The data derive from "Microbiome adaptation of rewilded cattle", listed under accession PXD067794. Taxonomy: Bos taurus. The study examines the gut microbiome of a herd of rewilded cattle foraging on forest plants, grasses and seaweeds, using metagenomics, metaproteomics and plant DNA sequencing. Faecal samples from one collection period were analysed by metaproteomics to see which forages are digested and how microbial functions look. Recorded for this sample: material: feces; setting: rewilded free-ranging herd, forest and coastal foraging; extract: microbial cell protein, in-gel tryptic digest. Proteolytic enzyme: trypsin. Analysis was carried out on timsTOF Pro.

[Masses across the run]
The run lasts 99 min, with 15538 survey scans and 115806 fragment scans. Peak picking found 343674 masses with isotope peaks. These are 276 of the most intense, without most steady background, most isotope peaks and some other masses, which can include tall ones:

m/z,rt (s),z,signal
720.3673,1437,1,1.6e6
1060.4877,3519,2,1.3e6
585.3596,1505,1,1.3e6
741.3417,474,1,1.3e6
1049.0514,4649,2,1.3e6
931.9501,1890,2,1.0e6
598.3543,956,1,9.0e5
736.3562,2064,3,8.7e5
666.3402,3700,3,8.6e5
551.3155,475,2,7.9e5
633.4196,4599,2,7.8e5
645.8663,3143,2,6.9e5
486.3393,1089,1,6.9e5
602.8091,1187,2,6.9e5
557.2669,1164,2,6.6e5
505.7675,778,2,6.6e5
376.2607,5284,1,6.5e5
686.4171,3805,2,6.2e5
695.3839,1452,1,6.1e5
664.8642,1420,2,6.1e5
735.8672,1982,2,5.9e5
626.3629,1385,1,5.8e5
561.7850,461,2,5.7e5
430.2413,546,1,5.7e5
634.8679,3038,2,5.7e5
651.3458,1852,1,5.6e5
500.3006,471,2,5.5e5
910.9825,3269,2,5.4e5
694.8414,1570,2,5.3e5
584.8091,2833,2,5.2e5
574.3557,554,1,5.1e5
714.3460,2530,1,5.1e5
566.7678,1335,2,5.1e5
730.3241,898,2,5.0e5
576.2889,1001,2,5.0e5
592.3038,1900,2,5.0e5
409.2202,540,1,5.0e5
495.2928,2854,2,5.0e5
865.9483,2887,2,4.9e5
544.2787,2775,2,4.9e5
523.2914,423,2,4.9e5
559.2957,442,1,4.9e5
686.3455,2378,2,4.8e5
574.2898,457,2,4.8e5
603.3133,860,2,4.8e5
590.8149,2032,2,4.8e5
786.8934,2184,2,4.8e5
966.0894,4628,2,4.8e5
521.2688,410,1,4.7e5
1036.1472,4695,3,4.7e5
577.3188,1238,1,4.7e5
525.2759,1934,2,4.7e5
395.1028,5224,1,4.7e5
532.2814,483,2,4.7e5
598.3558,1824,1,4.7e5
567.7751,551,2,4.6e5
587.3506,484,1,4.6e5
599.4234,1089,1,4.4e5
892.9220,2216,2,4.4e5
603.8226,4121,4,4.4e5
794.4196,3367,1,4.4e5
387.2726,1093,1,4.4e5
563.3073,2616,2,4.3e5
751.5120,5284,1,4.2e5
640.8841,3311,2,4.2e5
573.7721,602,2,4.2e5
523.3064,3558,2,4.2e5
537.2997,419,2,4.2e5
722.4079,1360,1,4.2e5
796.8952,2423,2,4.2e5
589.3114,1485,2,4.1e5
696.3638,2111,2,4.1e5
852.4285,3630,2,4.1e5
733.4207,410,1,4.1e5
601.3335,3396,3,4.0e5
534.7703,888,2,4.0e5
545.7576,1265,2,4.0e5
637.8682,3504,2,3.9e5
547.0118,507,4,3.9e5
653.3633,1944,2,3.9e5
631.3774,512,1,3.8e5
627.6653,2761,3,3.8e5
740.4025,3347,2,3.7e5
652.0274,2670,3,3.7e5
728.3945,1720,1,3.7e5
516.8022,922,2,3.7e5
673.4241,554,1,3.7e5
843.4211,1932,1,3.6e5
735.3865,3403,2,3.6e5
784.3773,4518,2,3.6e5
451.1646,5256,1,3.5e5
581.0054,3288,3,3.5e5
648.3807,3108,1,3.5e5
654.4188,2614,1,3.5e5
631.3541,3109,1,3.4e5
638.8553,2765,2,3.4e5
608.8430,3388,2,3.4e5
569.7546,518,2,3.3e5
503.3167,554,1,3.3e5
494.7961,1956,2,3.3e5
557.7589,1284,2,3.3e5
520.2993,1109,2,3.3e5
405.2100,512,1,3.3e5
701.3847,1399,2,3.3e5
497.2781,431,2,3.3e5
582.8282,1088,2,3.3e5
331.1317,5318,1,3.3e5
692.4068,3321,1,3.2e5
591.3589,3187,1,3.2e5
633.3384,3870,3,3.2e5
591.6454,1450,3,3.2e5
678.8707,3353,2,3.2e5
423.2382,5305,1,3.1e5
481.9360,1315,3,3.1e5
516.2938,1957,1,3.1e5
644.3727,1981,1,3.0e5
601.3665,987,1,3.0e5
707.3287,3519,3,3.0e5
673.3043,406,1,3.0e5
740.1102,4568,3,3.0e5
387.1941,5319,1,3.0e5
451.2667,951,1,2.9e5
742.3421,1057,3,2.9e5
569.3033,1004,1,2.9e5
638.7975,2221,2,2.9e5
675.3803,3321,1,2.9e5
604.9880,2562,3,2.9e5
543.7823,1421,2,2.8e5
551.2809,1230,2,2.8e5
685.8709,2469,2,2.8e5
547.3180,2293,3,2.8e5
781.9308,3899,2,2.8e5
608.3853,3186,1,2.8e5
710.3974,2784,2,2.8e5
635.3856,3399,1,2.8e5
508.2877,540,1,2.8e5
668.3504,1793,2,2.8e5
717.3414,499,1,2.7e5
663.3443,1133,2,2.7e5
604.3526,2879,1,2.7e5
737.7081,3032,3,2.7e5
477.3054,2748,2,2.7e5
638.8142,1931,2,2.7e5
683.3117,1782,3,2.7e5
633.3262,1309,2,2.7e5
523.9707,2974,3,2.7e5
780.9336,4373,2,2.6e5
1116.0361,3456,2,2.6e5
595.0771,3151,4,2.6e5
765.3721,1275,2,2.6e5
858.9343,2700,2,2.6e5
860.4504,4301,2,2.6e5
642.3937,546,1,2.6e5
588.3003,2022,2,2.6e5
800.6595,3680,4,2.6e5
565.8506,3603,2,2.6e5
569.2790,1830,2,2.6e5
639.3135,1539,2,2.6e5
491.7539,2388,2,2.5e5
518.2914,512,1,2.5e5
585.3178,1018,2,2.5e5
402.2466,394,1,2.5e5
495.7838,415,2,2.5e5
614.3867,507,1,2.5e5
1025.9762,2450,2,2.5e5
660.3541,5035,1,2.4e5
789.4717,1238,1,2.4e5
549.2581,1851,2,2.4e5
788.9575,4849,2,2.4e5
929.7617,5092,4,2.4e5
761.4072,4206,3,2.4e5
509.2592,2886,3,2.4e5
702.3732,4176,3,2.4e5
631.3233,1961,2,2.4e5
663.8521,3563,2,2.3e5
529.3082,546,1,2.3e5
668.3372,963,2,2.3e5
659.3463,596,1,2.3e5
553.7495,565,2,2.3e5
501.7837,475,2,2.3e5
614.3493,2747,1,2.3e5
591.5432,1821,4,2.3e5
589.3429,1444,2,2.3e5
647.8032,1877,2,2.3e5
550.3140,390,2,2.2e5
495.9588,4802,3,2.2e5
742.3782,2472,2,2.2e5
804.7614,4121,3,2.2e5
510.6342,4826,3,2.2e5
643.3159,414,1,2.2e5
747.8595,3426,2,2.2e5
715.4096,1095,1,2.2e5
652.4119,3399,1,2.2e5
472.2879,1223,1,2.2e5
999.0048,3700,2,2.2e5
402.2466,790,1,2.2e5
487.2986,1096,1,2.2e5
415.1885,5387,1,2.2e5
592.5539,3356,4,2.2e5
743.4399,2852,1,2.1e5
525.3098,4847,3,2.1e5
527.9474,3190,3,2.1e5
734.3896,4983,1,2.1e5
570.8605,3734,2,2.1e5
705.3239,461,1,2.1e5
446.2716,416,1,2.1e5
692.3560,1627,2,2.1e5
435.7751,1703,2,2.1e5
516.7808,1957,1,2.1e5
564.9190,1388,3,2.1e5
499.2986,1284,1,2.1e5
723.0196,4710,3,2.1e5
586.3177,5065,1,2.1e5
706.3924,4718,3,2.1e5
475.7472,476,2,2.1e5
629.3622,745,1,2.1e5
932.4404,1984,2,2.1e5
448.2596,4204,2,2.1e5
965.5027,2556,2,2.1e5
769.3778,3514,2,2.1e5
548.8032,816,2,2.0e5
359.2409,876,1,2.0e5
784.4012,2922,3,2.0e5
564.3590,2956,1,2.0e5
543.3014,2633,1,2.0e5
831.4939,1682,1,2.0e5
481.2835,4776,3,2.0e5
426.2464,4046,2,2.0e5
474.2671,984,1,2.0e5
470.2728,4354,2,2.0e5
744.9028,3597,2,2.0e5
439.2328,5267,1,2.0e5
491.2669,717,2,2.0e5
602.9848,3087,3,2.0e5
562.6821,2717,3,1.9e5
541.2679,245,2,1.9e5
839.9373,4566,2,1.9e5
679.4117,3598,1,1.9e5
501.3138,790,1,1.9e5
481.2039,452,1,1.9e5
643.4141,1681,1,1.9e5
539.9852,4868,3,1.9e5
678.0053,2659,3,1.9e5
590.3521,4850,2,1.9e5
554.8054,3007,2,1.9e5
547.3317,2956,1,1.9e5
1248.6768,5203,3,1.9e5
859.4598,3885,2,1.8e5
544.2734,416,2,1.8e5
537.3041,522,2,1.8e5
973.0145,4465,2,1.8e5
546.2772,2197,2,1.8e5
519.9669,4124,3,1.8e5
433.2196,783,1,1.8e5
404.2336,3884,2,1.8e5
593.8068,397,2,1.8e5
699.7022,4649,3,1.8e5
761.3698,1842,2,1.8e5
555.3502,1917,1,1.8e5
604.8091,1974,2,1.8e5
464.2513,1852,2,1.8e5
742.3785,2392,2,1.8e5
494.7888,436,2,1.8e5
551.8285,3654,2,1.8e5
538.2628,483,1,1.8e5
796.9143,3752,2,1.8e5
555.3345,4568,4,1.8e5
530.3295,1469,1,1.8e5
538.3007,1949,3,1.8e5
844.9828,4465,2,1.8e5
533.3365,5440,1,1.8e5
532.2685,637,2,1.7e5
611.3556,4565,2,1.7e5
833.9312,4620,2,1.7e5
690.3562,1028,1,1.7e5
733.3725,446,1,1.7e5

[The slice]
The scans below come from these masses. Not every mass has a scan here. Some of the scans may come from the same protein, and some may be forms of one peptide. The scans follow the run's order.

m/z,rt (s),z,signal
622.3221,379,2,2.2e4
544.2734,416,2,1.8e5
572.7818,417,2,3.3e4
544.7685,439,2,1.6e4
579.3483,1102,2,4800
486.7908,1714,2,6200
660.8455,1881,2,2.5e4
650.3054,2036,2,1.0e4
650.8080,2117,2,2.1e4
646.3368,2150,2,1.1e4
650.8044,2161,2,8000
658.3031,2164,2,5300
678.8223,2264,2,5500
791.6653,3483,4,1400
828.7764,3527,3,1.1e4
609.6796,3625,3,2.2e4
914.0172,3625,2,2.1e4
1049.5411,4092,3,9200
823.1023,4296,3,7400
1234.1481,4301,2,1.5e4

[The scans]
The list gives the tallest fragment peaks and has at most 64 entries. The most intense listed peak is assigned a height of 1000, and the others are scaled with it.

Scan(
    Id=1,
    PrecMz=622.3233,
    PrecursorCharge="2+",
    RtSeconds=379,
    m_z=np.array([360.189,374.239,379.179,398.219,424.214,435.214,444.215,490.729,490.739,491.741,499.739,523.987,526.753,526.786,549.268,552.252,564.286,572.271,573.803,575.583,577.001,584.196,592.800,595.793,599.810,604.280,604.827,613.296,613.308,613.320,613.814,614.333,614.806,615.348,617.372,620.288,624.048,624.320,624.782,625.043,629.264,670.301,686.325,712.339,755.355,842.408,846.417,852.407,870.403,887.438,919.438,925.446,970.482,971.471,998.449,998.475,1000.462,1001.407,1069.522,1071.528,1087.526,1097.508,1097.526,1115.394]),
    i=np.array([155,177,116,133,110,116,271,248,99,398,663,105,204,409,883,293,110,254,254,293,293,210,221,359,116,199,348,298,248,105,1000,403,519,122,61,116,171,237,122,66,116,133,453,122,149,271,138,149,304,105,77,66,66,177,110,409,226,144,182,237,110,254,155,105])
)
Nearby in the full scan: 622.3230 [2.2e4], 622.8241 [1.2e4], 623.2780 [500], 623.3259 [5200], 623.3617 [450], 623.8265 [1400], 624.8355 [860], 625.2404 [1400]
Matched peaks: {"y3": 374.239, "y6": 615.348, "y9": 846.417, "y12": 1087.526, "b4": 398.219, "b6": 572.271, "b8": 686.325, "b10": 870.403, "b11": 998.475, "b11++": 499.739, "b12": 1097.526, "b12++": 549.268, "y12-H2O": 1069.522, "b10-H2O": 852.407, "b11-H2O++": 490.729, "a10": 842.408, "p-H2O++": 613.320, "p-NH3++": 613.814}
Proposed peptide: RGPSSSGGPSQVK (99%)
From: Mucin-2 (MUC2, F2FB40)

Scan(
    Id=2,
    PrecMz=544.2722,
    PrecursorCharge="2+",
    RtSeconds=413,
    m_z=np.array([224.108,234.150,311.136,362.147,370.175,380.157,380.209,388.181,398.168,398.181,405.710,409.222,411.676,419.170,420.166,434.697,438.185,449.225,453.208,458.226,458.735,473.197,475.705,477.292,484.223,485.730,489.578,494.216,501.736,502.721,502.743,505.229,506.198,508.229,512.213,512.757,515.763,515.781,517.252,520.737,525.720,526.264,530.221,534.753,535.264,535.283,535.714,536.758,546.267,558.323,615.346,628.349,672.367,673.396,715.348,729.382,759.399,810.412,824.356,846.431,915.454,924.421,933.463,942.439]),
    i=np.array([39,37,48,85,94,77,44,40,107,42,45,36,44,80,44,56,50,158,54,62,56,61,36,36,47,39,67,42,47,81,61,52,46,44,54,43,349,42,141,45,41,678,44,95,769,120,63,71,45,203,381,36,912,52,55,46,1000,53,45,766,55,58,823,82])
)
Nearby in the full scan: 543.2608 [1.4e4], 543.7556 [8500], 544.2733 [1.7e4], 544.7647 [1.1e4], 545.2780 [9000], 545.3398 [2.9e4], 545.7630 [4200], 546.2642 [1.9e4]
Compared with scan 1, this peptide measures about 156.10 Da lighter. Shared peaks include scan 1's y6 and y9. Moved by the same mass: that scan's b8 to 530.221 (b7 here).
Matched peaks: {"y5": 558.323, "y6": 615.346, "y7": 672.367, "y8": 759.399, "y9": 846.431, "y10": 933.463, "y11++": 515.763, "b6": 473.197, "b7": 530.221, "y10-H2O": 915.454, "y10-H2O++": 458.226, "b4-H2O": 311.136, "b5-H2O": 398.168, "b7-H2O": 512.213, "b10-H2O": 824.356, "p-H2O++": 535.264}
Proposed peptide: GPSSSGGPSQVK (99%)
From: Mucin-2 (MUC2, F2FB40)

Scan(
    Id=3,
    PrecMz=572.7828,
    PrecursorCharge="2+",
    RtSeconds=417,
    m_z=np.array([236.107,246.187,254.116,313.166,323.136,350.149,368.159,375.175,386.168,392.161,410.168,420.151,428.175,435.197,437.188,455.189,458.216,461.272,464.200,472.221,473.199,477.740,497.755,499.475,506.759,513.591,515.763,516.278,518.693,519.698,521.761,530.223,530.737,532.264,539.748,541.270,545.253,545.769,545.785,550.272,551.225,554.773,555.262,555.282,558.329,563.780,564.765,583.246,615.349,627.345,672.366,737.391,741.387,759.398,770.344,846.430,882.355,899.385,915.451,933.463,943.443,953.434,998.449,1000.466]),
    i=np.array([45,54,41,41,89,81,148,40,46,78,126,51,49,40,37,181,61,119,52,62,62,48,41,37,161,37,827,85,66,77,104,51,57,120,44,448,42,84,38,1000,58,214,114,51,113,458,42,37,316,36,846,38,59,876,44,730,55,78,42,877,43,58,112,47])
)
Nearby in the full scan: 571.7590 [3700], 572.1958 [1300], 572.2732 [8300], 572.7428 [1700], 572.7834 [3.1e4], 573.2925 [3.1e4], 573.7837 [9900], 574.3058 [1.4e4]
Compared with scan 2, the neutral mass is about 57.02 Da heavier. The peaks in common include scan 2's y5, y6, y7, y8, y9, y10 and y11++. Moved by the same mass: scan 2's b6 to 530.223.
Matched peaks: {"y4": 461.272, "y5": 558.329, "y6": 615.349, "y7": 672.366, "y8": 759.398, "y9": 846.430, "y10": 933.463, "y11++": 515.763, "b4": 386.168, "b5": 473.199, "b6": 530.223, "b10": 899.385, "b11": 998.449, "y8-H2O": 741.387, "y10-H2O": 915.451, "y11-H2O++": 506.759, "b4-H2O": 368.159, "b5-H2O": 455.189, "b10-NH3": 882.355, "p-H2O++": 563.780}
Proposed peptide: (cam)-GPSSSGGPSQVK (85%)
From: Mucin-2 (MUC2, F2FB40)

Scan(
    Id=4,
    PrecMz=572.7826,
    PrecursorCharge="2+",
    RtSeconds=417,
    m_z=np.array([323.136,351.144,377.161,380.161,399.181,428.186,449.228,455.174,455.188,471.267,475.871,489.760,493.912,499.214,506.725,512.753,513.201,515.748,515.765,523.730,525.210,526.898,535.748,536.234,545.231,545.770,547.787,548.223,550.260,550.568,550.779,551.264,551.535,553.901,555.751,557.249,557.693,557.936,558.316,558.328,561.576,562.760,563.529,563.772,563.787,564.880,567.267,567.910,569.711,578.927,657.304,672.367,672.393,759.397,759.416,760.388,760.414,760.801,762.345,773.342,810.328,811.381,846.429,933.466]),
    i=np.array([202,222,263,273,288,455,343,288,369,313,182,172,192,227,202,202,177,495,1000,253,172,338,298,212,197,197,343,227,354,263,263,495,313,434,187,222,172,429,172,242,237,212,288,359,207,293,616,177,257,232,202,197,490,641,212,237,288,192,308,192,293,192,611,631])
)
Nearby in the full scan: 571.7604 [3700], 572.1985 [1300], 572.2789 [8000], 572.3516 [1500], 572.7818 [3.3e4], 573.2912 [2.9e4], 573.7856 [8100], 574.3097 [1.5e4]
Same precursor as scan 3 and at about the same time. The peaks in common include that scan's y5, y7, y8, y9, y10 and y11++.
Matched peaks: {"y5": 558.328, "y7": 672.367, "y8": 759.397, "y9": 846.429, "y10": 933.466, "y11++": 515.765, "b5-H2O": 455.188, "p-H2O++": 563.772}
Proposed peptide: (cam)-GPSSSGGPSQVK (85%)
From: Mucin-2 (MUC2, F2FB40)

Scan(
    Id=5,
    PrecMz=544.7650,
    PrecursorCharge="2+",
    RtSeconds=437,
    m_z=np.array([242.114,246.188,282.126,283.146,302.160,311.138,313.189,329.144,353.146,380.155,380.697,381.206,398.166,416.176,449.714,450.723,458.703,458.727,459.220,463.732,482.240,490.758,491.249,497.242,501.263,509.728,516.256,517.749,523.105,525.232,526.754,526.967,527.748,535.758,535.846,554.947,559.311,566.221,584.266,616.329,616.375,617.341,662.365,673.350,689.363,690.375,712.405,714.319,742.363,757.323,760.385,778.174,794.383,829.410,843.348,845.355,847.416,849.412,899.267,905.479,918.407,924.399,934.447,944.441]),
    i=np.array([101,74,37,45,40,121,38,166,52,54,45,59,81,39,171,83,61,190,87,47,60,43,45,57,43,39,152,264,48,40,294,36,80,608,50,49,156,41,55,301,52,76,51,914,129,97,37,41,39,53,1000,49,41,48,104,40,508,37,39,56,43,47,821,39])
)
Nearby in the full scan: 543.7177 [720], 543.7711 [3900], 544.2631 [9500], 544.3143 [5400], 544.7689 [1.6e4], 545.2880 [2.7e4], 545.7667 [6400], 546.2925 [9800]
Relative to scan 2, this peptide measures about 0.99 Da heavier. Moved by the same mass: scan 2's y5 to 559.311, y6 to 616.329, y7 to 673.350, y8 to 760.385, y9 to 847.416.
Matched peaks: {"y5": 559.311, "y6": 616.329, "y7": 673.350, "y8": 760.385, "y8++": 380.697, "y9": 847.416, "y10": 934.447, "y11++": 516.256, "b3": 242.114, "b4": 329.144, "b5": 416.176, "b10": 843.348, "y8-H2O": 742.363, "y9-H2O": 829.410, "y10-H2O++": 458.727, "y10-NH3++": 459.220, "b4-H2O": 311.138, "b5-H2O": 398.166, "b11-H2O": 924.399, "p-H2O++": 535.758}
Proposed peptide: GPSSSGGPSQ(deam)VK (95%)
From: Mucin-2 (MUC2, F2FB40)

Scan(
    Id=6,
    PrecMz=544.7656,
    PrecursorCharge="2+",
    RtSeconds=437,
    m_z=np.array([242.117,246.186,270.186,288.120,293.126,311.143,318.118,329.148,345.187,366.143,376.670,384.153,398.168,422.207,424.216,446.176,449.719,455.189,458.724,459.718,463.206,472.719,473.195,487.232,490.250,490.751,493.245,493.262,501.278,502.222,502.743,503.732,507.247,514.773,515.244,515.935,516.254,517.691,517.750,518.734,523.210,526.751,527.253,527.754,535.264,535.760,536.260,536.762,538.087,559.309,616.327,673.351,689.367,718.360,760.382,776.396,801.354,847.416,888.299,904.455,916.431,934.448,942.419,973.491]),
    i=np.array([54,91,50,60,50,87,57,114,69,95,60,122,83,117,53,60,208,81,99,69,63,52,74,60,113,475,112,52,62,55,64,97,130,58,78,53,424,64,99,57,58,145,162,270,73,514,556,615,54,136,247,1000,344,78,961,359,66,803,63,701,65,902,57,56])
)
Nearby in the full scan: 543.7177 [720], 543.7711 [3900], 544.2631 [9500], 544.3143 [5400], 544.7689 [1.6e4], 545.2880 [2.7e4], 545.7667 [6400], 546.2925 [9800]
The same precursor as scan 5 and at about the same time. The peaks in common include that scan's b4, y5, y6, y7, y8, y9, y10 and y11++.
Matched peaks: {"y2": 246.186, "y5": 559.309, "y6": 616.327, "y7": 673.351, "y8": 760.382, "y9": 847.416, "y9++": 424.216, "y10": 934.448, "y11++": 516.254, "b3": 242.117, "b4": 329.148, "b6": 473.195, "b11": 942.419, "y10-H2O": 916.431, "y10-H2O++": 458.724, "y11-H2O++": 507.247, "b5-H2O": 398.168, "b6-H2O": 455.189, "p-H2O++": 535.760, "p-NH3++": 536.260, "p-NH3++ iso1": 536.762}
Proposed peptide: GPSSSGGPSQ(deam)VK (95%)
From: Mucin-2 (MUC2, F2FB40)

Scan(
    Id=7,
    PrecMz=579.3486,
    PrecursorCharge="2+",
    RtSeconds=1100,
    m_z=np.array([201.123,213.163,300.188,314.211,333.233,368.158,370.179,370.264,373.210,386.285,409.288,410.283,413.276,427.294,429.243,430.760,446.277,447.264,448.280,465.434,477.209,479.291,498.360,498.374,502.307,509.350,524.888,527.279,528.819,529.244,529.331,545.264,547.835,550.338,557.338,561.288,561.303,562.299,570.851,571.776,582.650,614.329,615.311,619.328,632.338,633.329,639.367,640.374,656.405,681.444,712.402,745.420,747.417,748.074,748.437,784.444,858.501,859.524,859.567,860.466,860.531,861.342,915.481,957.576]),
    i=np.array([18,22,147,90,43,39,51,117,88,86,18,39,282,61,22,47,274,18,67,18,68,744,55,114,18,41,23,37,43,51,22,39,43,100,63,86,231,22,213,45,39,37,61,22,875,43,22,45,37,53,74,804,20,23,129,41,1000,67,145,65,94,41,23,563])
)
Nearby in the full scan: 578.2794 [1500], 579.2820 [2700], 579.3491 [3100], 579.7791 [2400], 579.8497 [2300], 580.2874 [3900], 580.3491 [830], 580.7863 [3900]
Matched peaks: {"y3": 446.277, "y4": 561.303, "y5": 632.338, "y6": 745.420, "y6++": 373.210, "y7": 858.501, "y8": 957.576, "y8++": 479.291, "y9++": 528.819, "b2": 201.123, "b3": 300.188, "b4": 413.276, "y3-NH3": 429.243, "y5-H2O": 614.329, "y5-NH3": 615.311}
Proposed peptide: TVVLLADNK(cam)K (65%); or TVVLLADNKK(cam) (5%)
From: Mucin-2 (MUC2, F2FB40), if the peptide is right

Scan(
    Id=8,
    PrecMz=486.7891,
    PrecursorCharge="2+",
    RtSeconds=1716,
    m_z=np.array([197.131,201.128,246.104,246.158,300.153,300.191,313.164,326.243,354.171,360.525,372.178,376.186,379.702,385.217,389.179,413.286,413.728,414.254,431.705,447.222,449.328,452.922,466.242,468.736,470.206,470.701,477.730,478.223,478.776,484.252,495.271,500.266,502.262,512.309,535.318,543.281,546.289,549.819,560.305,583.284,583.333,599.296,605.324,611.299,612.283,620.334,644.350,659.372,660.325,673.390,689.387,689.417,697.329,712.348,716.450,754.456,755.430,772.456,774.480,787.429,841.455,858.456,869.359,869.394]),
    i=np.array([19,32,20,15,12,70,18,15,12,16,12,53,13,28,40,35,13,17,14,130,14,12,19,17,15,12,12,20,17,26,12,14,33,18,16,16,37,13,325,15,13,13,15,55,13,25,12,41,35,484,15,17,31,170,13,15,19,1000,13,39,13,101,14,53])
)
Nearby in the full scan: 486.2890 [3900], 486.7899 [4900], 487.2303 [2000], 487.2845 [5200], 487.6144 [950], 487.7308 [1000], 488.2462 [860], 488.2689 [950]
Matched peaks: {"y3": 376.186, "y4": 447.222, "y5": 560.305, "y6": 673.390, "y7": 772.456, "b3": 300.191, "y5-NH3": 543.281, "y7-H2O": 754.456, "y7-NH3": 755.430, "int(VLL)": 326.243}
Proposed peptide: TVVLLADNK (99%)
From: Mucin-2 (MUC2, F2FB40)

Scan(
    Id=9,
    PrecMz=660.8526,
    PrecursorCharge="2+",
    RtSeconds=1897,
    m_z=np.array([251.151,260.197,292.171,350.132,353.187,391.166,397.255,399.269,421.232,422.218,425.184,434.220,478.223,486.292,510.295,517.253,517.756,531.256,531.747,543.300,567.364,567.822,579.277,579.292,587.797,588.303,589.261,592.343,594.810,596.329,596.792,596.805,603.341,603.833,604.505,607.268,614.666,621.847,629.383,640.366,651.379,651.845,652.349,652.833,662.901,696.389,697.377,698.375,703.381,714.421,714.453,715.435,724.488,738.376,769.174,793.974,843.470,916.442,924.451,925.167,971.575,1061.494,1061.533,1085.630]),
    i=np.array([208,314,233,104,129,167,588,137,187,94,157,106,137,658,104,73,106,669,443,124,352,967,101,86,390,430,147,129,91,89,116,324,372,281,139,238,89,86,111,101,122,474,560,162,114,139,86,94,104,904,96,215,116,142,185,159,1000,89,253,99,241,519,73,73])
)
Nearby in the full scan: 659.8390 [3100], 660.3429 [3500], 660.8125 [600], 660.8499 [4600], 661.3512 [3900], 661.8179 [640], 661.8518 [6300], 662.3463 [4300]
Matched peaks: {"y2": 260.197, "y3": 397.255, "y5": 567.364, "y6": 714.421, "y7": 843.470, "y8": 971.575, "y8++": 486.292, "y9++": 567.822, "y10++": 603.341, "b3": 350.132, "b4": 478.223, "b5": 607.268, "b8": 924.451, "b9": 1061.494, "b9++": 531.256, "b10++": 587.797, "b5-H2O": 589.261, "b10-NH3++": 579.292, "a5": 579.277, "p-H2O++": 651.845, "p-NH3++": 652.349, "int(HL)": 251.151, "b10++ iso1": 588.303}
Proposed peptide: DAYKEFAVHLK (99%)
From: Mucin-2 (MUC2, F2FB40)

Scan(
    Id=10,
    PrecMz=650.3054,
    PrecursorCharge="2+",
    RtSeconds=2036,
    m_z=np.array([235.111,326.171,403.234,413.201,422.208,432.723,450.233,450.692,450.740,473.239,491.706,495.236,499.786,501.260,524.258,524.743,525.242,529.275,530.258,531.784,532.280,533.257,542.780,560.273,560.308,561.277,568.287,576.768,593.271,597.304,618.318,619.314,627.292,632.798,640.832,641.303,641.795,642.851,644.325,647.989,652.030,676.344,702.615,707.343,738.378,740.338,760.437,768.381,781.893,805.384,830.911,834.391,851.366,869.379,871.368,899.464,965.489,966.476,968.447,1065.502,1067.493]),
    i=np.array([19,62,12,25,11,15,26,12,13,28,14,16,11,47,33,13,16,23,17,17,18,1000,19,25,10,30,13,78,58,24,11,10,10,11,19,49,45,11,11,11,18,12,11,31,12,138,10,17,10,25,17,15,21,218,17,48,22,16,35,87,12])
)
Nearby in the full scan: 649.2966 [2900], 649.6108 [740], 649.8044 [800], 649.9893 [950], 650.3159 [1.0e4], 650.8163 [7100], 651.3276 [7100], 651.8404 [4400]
Matched peaks: {"y3": 422.208, "y5": 593.271, "y6": 740.338, "y7": 869.379, "y8": 968.447, "y9": 1065.502, "y9++": 533.257, "y10++": 576.768, "b2": 235.111, "b5": 560.273, "b6": 707.343, "y5-CH4SO": 529.275, "y6-CH4SO": 676.344, "y7-CH4SO": 805.384, "y7-H2O": 851.366, "y9-CH4SO++": 501.260, "y9-H2O++": 524.258, "y9-NH3++": 524.743, "a5": 532.280, "p-H2O++": 641.303, "p-NH3++": 641.795, "int(PVE)": 326.171, "int(SPVE)": 413.201, "int(PVEF)": 473.239, "int(PVEFG)": 530.258, "y9-NH3++ iso1": 525.242}
Proposed peptide: FSPVEFGNM(ox)QK (99%)
From: Mucin-2 (MUC2, F2FB40)

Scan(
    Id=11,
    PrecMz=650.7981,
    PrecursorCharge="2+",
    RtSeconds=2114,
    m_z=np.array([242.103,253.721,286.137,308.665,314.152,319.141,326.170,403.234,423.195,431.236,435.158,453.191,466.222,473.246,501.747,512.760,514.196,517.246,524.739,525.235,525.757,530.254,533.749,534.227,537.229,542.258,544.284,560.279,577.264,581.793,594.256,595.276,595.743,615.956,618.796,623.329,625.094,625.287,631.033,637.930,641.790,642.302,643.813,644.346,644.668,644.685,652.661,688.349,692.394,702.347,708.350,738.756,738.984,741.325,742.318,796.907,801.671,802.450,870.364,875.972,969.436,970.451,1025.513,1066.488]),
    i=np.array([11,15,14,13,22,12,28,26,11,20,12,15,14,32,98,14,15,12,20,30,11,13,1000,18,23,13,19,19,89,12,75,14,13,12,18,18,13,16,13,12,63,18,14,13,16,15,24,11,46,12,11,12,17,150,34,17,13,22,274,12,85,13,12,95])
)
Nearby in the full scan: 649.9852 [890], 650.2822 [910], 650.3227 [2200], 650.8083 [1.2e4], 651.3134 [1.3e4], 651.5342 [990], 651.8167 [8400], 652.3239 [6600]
Compared with scan 10, the neutral mass is about 0.99 Da heavier. Shifted by that mass: that scan's y3 to 423.195, y5 to 594.256, y6 to 741.325, y7 to 870.364, y8 to 969.436.
Matched peaks: {"y3": 423.195, "y4": 537.229, "y5": 594.256, "y6": 741.325, "y7": 870.364, "y8": 969.436, "y9": 1066.488, "y9++": 533.749, "y10++": 577.264, "y5-CH4SO": 530.254, "y9-CH4SO++": 501.747, "y9-H2O++": 524.739, "y9-NH3++": 525.235, "b3-H2O": 314.152, "b5-H2O": 542.258, "p-CH4SO++": 618.796, "p-H2O++": 641.790, "int(FGN)": 319.141, "int(PVE)": 326.170}
Proposed peptide: FSPVEFGNM(ox)Q(deam)K (85%); or FSPVEFGN(deam)M(ox)QK (10%)
From: Mucin-2 (MUC2, F2FB40)

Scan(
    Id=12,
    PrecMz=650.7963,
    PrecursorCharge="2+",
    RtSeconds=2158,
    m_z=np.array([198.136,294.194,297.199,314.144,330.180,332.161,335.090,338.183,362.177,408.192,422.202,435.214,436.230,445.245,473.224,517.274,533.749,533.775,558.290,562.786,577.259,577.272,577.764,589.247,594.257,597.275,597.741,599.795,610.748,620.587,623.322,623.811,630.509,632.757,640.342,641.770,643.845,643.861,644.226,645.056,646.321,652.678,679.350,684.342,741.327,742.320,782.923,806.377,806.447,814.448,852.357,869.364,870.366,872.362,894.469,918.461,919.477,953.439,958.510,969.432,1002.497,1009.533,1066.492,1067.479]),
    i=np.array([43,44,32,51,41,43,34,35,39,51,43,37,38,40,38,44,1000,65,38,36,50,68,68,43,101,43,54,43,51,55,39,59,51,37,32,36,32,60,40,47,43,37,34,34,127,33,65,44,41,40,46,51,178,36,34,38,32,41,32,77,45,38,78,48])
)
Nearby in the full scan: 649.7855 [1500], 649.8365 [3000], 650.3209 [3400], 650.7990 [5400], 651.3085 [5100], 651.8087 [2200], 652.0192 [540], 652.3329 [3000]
The same precursor as scan 11. A modification may sit on another residue here, which would move the fragments between the two sites. The peaks in common include scan 11's y5, y6, y7, y8, y9, y9++ and y10++.
Matched peaks: {"y3": 422.202, "y5": 594.257, "y6": 741.327, "y7": 870.366, "y8": 969.432, "y9": 1066.492, "y9++": 533.749, "y10++": 577.259, "b3": 332.161, "y7-H2O": 852.357, "y9-CH4SO": 1002.497, "y10++ iso1": 577.764}
Proposed peptide: FSPVEFGN(deam)M(ox)QK (75%); or FSPVEFGNM(ox)Q(deam)K (20%)
From: Mucin-2 (MUC2, F2FB40)

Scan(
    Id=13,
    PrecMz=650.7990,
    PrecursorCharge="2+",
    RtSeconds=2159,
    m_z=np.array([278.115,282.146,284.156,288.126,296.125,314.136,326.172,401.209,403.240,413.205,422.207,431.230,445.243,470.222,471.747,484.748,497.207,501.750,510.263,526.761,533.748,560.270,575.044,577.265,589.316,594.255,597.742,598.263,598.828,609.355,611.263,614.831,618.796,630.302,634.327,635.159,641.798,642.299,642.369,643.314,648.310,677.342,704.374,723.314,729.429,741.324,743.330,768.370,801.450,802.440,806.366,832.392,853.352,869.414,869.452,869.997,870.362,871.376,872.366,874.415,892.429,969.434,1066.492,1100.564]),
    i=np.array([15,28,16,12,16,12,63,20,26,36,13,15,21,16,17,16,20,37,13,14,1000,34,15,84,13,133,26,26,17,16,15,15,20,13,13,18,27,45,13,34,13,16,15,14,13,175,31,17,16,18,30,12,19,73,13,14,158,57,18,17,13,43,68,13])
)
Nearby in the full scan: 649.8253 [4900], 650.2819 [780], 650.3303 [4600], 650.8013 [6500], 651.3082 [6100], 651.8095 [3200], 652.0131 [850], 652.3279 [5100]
The same precursor as scan 11. A modification may sit on another residue here, which would move the fragments between the two sites. Recurring here: that scan's y5, y6, y7, y8, y9, y9++ and y10++.
Matched peaks: {"y3": 422.207, "y5": 594.255, "y6": 741.324, "y7": 870.362, "y8": 969.434, "y9": 1066.492, "y9++": 533.748, "y10++": 577.265, "b4": 431.230, "b5": 560.270, "y7-CH4SO": 806.366, "y7-NH3": 853.352, "y9-CH4SO++": 501.750, "p-CH4SO++": 618.796, "p-H2O++": 641.798, "int(PVE)": 326.172, "int(SPVE)": 413.205}
Proposed peptide: FSPVEFGN(deam)M(ox)QK (90%); or FSPVEFGNM(ox)Q(deam)K (10%)
From: Mucin-2 (MUC2, F2FB40)

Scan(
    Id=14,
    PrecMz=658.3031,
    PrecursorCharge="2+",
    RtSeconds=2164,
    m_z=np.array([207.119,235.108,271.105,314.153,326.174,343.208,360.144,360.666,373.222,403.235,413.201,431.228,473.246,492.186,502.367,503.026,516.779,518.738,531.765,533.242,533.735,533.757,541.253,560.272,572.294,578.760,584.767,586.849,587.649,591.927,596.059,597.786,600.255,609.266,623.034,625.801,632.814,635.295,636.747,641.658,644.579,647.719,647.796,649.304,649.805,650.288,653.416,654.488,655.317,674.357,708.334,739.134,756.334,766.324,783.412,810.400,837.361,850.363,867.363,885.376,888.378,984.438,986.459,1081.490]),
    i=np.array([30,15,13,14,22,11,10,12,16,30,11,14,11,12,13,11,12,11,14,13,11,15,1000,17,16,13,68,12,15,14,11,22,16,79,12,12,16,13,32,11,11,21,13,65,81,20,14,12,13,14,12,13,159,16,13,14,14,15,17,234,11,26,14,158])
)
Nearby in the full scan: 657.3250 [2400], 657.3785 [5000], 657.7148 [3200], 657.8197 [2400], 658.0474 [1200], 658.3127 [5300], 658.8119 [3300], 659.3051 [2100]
Compared with scan 10, this peptide measures about 16.00 Da heavier. Shared peaks include that scan's b2 and b5. Moved by the same mass: that scan's y5 to 609.266, y6 to 756.334, y7 to 885.376, y8 to 984.438, y9 to 1081.490.
Matched peaks: {"y5": 609.266, "y6": 756.334, "y7": 885.376, "y8": 984.438, "y9": 1081.490, "y9++": 541.253, "y10++": 584.767, "b2": 235.108, "b4": 431.228, "b5": 560.272, "y7-H2O": 867.363, "b3-H2O": 314.153, "a4": 403.235, "p-H2O++": 649.304, "int(PVE)": 326.174, "int(SPVE)": 413.201, "p-H2O++ iso1": 649.805}
Proposed peptide: FSPVEFGNM(diox)QK (85%)
From: Mucin-2 (MUC2, F2FB40)

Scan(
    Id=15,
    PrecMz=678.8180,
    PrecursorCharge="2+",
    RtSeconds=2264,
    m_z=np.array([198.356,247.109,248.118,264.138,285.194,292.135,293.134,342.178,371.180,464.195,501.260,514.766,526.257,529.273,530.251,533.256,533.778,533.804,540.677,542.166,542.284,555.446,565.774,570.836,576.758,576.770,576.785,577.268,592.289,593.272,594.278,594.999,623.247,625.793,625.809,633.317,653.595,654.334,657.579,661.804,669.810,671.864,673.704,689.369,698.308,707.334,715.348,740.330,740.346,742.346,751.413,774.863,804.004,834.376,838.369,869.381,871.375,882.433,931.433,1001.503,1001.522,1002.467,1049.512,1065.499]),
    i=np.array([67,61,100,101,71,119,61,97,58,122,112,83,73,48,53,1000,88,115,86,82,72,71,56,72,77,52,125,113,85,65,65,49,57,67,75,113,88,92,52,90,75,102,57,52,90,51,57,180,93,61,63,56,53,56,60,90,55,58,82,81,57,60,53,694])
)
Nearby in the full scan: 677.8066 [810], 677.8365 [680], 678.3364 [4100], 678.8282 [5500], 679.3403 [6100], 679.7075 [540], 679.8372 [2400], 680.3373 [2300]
Relative to scan 10, this peptide measures about 57.03 Da heavier. The peaks in common include scan 10's y5, y6, y7, y9, y9++ and y10++. Shifted by that mass: that scan's b2 to 292.135.
Matched peaks: {"y5": 593.272, "y6": 740.346, "y7": 869.381, "y9": 1065.499, "y9++": 533.256, "y10++": 576.770, "b2": 292.135, "y5-CH4SO": 529.273, "y9-CH4SO": 1001.503, "y9-CH4SO++": 501.260, "a2": 264.138, "p-H2O++": 669.810}
Proposed peptide: (cam)-FSPVEFGNM(ox)QK (85%)
From: Mucin-2 (MUC2, F2FB40)

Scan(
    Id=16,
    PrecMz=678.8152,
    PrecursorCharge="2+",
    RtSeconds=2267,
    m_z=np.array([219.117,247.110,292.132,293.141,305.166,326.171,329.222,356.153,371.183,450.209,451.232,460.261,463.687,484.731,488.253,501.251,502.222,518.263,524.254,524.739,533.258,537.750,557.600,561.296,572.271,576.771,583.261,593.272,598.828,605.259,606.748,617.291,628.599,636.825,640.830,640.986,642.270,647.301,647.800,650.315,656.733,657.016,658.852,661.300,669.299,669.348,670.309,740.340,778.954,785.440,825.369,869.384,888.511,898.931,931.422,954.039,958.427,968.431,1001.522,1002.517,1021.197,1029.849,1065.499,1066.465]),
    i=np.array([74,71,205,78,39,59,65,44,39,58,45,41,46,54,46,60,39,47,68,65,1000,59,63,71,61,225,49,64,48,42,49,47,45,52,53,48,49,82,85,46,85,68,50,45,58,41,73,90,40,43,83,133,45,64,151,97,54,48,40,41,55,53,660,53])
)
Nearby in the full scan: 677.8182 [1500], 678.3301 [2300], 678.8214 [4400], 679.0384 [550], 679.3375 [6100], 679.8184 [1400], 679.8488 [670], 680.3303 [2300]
Same precursor as scan 15 and at about the same time. The peaks in common include scan 15's b2, y5, y6, y7, y9, y9++ and y10++.
Matched peaks: {"y5": 593.272, "y6": 740.340, "y7": 869.384, "y8++": 484.731, "y9": 1065.499, "y9++": 533.258, "y10++": 576.771, "b2": 292.132, "b4": 488.253, "b5": 617.291, "y9-H2O++": 524.254, "y9-NH3++": 524.739, "p-NH3++": 670.309, "int(PVE)": 326.171}
Proposed peptide: (cam)-FSPVEFGNM(ox)QK (90%)
From: Mucin-2 (MUC2, F2FB40)

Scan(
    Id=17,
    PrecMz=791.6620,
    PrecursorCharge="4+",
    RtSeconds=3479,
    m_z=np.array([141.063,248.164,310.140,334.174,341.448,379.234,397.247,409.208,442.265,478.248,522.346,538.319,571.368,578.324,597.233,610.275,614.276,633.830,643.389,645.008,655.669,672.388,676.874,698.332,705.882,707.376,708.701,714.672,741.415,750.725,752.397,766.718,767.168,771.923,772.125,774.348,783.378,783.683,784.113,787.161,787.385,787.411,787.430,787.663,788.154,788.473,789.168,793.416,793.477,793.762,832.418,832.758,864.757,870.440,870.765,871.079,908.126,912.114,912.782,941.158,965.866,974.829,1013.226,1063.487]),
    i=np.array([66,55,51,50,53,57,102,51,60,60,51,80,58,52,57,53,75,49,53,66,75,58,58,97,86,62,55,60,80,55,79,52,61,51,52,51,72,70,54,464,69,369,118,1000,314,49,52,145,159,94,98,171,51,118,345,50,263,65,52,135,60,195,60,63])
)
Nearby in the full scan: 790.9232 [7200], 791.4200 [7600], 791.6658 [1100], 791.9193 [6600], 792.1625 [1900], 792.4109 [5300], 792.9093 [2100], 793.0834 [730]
Matched peaks: {"y2": 248.164, "y6": 698.332, "y8++": 478.248, "y17+++": 645.008, "y23+++": 832.418, "y24+++": 870.440, "y25+++": 908.126, "y26+++": 941.158, "y27+++": 974.829, "b4": 442.265, "b5-NH3": 538.319, "p-H2O++++": 787.161, "p-NH3++++": 787.411, "p-NH3++++ iso1": 787.663, "y23+++ iso1": 832.758}
Proposed peptide: QLTVLNGAM(ox)VSTPHYSPGLLIEKTDAYTK (90%)
From: Mucin-2 (MUC2, F2FB40)

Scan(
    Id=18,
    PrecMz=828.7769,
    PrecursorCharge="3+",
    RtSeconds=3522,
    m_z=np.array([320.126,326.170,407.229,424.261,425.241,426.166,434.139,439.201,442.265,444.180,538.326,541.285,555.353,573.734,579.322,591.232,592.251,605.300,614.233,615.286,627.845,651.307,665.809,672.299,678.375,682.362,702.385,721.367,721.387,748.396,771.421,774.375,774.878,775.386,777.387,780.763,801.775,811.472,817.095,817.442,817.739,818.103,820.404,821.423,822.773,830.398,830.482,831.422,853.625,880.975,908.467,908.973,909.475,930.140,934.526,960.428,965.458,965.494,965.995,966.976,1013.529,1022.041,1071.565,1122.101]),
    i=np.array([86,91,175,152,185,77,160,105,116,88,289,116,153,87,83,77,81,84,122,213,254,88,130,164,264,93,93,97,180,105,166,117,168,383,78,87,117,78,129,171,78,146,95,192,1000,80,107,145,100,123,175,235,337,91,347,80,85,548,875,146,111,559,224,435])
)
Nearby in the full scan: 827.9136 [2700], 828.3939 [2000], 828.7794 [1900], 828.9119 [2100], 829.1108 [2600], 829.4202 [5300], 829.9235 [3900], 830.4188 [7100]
Matched peaks: {"y13++": 721.387, "y17++": 908.467, "y18++": 965.494, "y19++": 1022.041, "y20++": 1071.565, "y21++": 1122.101, "y21+++": 748.396, "b4": 442.265, "b5": 555.353, "y19-NH3++": 1013.529, "b3-NH3": 326.170, "b4-H2O": 424.261, "b4-NH3": 425.241, "b5-NH3": 538.326, "p-H2O+++": 822.773, "y17++ iso1": 908.973, "y17++ iso2": 909.475, "y18++ iso1": 965.995}
Proposed peptide: QLTVLNGAM(ox)VSTPHYSPGLLIEK (90%)
From: Mucin-2 (MUC2, F2FB40)

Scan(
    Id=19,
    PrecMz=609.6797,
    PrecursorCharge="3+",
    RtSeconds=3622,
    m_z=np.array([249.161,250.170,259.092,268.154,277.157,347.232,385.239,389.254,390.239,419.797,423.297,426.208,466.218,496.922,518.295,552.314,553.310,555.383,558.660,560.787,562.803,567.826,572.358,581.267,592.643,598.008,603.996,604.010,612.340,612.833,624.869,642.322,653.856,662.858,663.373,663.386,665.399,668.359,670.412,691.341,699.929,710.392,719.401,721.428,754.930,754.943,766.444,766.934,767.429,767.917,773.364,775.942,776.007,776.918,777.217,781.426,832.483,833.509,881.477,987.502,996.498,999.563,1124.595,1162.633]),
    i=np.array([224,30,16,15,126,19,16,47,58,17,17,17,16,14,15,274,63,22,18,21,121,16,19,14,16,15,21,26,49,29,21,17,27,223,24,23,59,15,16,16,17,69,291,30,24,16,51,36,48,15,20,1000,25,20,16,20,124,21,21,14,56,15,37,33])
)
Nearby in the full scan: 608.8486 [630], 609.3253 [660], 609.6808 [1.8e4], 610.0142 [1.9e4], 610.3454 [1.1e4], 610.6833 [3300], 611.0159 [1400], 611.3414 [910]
Matched peaks: {"y3": 389.254, "y4": 552.314, "y5": 665.399, "y6": 766.444, "y7": 881.477, "y8": 996.498, "y9": 1124.595, "y9++": 562.803, "y10++": 612.340, "y11++": 662.858, "y12++": 719.401, "y13++": 775.942, "y14++": 832.483, "b2": 277.157, "b3": 390.239, "b10": 1162.633, "y11-H2O++": 653.856, "y12-H2O++": 710.392, "y13-H2O++": 766.934, "b13-H2O++": 767.429, "b13-NH3++": 767.917, "a2": 249.161, "p-NH3+++": 604.010}
Proposed peptide: YILLTVKDDTIYLTR (99%)
From: Mucin-2 (MUC2, F2FB40)

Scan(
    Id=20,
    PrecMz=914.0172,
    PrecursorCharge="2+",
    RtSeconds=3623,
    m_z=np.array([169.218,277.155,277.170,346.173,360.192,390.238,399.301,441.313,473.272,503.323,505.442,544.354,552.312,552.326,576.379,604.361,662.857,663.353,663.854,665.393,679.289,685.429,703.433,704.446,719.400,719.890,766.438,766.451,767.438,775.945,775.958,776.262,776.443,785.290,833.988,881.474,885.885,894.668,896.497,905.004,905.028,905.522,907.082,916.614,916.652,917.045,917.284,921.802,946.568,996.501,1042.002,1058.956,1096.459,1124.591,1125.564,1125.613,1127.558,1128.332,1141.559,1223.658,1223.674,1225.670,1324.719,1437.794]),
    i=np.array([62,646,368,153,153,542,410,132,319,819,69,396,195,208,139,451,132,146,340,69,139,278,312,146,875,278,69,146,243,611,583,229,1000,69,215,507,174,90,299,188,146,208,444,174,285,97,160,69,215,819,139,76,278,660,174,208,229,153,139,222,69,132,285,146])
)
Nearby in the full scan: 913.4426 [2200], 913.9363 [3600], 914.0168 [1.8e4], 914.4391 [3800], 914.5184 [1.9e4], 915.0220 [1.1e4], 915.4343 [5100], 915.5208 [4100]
Same neutral mass as scan 19, at another charge and at about the same time. Shared peaks include that scan's y5, y6, y7, y8, y9, y11++, y12++ and y13++.
Matched peaks: {"y4": 552.312, "y5": 665.393, "y6": 766.451, "y7": 881.474, "y8": 996.501, "y9": 1124.591, "y10": 1223.658, "y11": 1324.719, "y11++": 662.857, "y12": 1437.794, "y12++": 719.400, "y13++": 775.945, "b2": 277.155, "b3": 390.238, "b4": 503.323, "b5": 604.361, "b6": 703.433, "b8": 946.568, "b12++": 719.890, "b13++": 776.443, "b6-H2O": 685.429, "b13-H2O++": 767.438, "a5": 576.379, "p-H2O++": 905.004, "y11++ iso1": 663.353}
Proposed peptide: YILLTVKDDTIYLTR (99%)
From: Mucin-2 (MUC2, F2FB40)

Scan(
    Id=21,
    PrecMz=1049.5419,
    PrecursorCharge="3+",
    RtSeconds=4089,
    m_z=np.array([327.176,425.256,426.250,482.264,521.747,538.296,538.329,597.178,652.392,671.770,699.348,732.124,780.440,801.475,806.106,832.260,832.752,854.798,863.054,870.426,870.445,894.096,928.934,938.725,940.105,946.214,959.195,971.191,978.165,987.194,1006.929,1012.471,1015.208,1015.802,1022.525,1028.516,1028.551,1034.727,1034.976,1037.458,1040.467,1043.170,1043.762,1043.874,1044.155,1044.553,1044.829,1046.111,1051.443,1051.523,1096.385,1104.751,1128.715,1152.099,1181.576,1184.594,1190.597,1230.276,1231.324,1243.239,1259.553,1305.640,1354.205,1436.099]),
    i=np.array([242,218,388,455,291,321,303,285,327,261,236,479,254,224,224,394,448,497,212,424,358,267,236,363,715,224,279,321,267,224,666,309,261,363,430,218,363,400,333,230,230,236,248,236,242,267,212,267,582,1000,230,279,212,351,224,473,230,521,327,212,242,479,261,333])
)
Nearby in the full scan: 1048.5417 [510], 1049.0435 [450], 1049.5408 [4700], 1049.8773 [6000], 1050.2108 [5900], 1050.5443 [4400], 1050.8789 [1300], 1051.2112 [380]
Matched peaks: {"y4": 482.264, "b5": 538.329, "b8": 780.440, "y9-NH3": 1051.523, "b22-H2O++": 1152.099, "p-NH3+++": 1043.874}
Proposed peptide: (pyro)-QLTVLNGAM(ox)VSTPHYSPGLLIEKTDAYTK (60%)
From: Mucin-2 (MUC2, F2FB40), if the peptide is right

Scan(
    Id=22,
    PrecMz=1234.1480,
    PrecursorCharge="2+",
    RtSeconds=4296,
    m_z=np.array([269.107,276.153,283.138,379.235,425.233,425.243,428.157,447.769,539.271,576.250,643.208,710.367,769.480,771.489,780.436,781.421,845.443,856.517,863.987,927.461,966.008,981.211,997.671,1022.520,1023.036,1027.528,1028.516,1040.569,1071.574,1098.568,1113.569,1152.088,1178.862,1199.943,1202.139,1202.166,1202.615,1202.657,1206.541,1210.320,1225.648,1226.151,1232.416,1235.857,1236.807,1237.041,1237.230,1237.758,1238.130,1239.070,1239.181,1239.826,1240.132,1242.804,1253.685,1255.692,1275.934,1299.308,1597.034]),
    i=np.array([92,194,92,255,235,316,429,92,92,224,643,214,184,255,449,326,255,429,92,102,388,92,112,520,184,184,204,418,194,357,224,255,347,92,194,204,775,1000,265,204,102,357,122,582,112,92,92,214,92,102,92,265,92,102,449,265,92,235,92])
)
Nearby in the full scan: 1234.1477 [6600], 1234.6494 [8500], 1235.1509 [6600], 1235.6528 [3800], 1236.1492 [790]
Matched peaks: {"y2": 276.153, "y7": 769.480, "y8": 856.517, "y11": 1253.685, "y20++": 1071.574, "b4": 425.243, "b8": 780.436, "b9": 927.461, "b11": 1113.569, "b22-H2O++": 1152.088, "p-NH3++": 1225.648}
Proposed peptide: (pyro)-QLTVLNGAM(ox)VSTPHYSPGLLIEK (90%)
From: Mucin-2 (MUC2, F2FB40)

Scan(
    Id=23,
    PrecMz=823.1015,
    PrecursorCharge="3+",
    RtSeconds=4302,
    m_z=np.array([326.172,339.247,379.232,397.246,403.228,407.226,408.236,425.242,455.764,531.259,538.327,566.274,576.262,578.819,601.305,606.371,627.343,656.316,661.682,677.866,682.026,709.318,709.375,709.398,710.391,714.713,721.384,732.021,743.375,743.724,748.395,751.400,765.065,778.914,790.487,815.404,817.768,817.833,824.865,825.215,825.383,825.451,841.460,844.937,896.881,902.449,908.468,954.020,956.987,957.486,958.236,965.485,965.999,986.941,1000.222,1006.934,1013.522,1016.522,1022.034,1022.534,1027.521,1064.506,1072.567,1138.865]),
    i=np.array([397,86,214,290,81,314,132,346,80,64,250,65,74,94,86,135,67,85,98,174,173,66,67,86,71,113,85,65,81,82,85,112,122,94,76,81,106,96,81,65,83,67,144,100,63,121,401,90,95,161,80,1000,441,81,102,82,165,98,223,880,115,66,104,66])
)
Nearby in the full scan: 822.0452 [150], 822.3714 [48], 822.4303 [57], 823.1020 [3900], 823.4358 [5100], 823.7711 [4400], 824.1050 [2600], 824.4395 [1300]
Relative to scan 18, the neutral mass is about 17.03 Da lighter. The peaks in common include scan 18's y13++, y17++, y18++, y19++ and y21+++. Shifted by that mass: that scan's b4 to 425.242, b5 to 538.327.
Matched peaks: {"y10++": 578.819, "y11++": 627.343, "y12++": 677.866, "y13++": 721.384, "y17++": 908.468, "y18++": 965.485, "y19++": 1022.034, "y20+++": 714.713, "y21+++": 748.395, "b3": 326.172, "b4": 425.242, "b5": 538.327, "b7": 709.398, "y18-NH3++": 956.987, "y19-NH3++": 1013.522, "b4-H2O": 407.226, "a4": 397.246, "y18-NH3++ iso1": 957.486}
Proposed peptide: (pyro)-QLTVLNGAM(ox)VSTPHYSPGLLIEK (90%)
From: Mucin-2 (MUC2, F2FB40)

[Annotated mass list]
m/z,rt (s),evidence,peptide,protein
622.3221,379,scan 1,RGPSSSGGPSQVK,MUC2
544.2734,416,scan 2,GPSSSGGPSQVK,MUC2
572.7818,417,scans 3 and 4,(cam)-GPSSSGGPSQVK,MUC2
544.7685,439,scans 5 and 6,GPSSSGGPSQ(deam)VK,MUC2
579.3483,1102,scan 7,TVVLLADNK(cam)K (uncertain),"MUC2, if the peptide is right"
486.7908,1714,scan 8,TVVLLADNK,MUC2
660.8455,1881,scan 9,DAYKEFAVHLK,MUC2
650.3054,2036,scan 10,FSPVEFGNM(ox)QK,MUC2
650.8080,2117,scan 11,FSPVEFGNM(ox)Q(deam)K (site uncertain),MUC2
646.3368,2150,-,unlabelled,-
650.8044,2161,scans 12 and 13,FSPVEFGN(deam)M(ox)QK (site uncertain),MUC2
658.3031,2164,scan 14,FSPVEFGNM(diox)QK,MUC2
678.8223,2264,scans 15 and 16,(cam)-FSPVEFGNM(ox)QK,MUC2
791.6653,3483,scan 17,QLTVLNGAM(ox)VSTPHYSPGLLIEKTDAYTK,MUC2
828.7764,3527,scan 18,QLTVLNGAM(ox)VSTPHYSPGLLIEK,MUC2
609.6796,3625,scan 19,YILLTVKDDTIYLTR,MUC2
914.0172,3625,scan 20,YILLTVKDDTIYLTR,MUC2
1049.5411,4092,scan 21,(pyro)-QLTVLNGAM(ox)VSTPHYSPGLLIEKTDAYTK (uncertain),"MUC2, if the peptide is right"
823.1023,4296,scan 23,(pyro)-QLTVLNGAM(ox)VSTPHYSPGLLIEK,MUC2
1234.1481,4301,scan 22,(pyro)-QLTVLNGAM(ox)VSTPHYSPGLLIEK,MUC2

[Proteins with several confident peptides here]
- Scans 1, 2, 3, 4, 5, 6, 8, 9, 10, 11, 12, 13, 14, 15, 16, 17, 18, 19, 20, 22 and 23: 8 peptides of Mucin-2 (MUC2, F2FB40). These scans cover residues 103-170, 222-232 and 479-487 of its 3266 residues. Scans 7 and 21 may belong here too.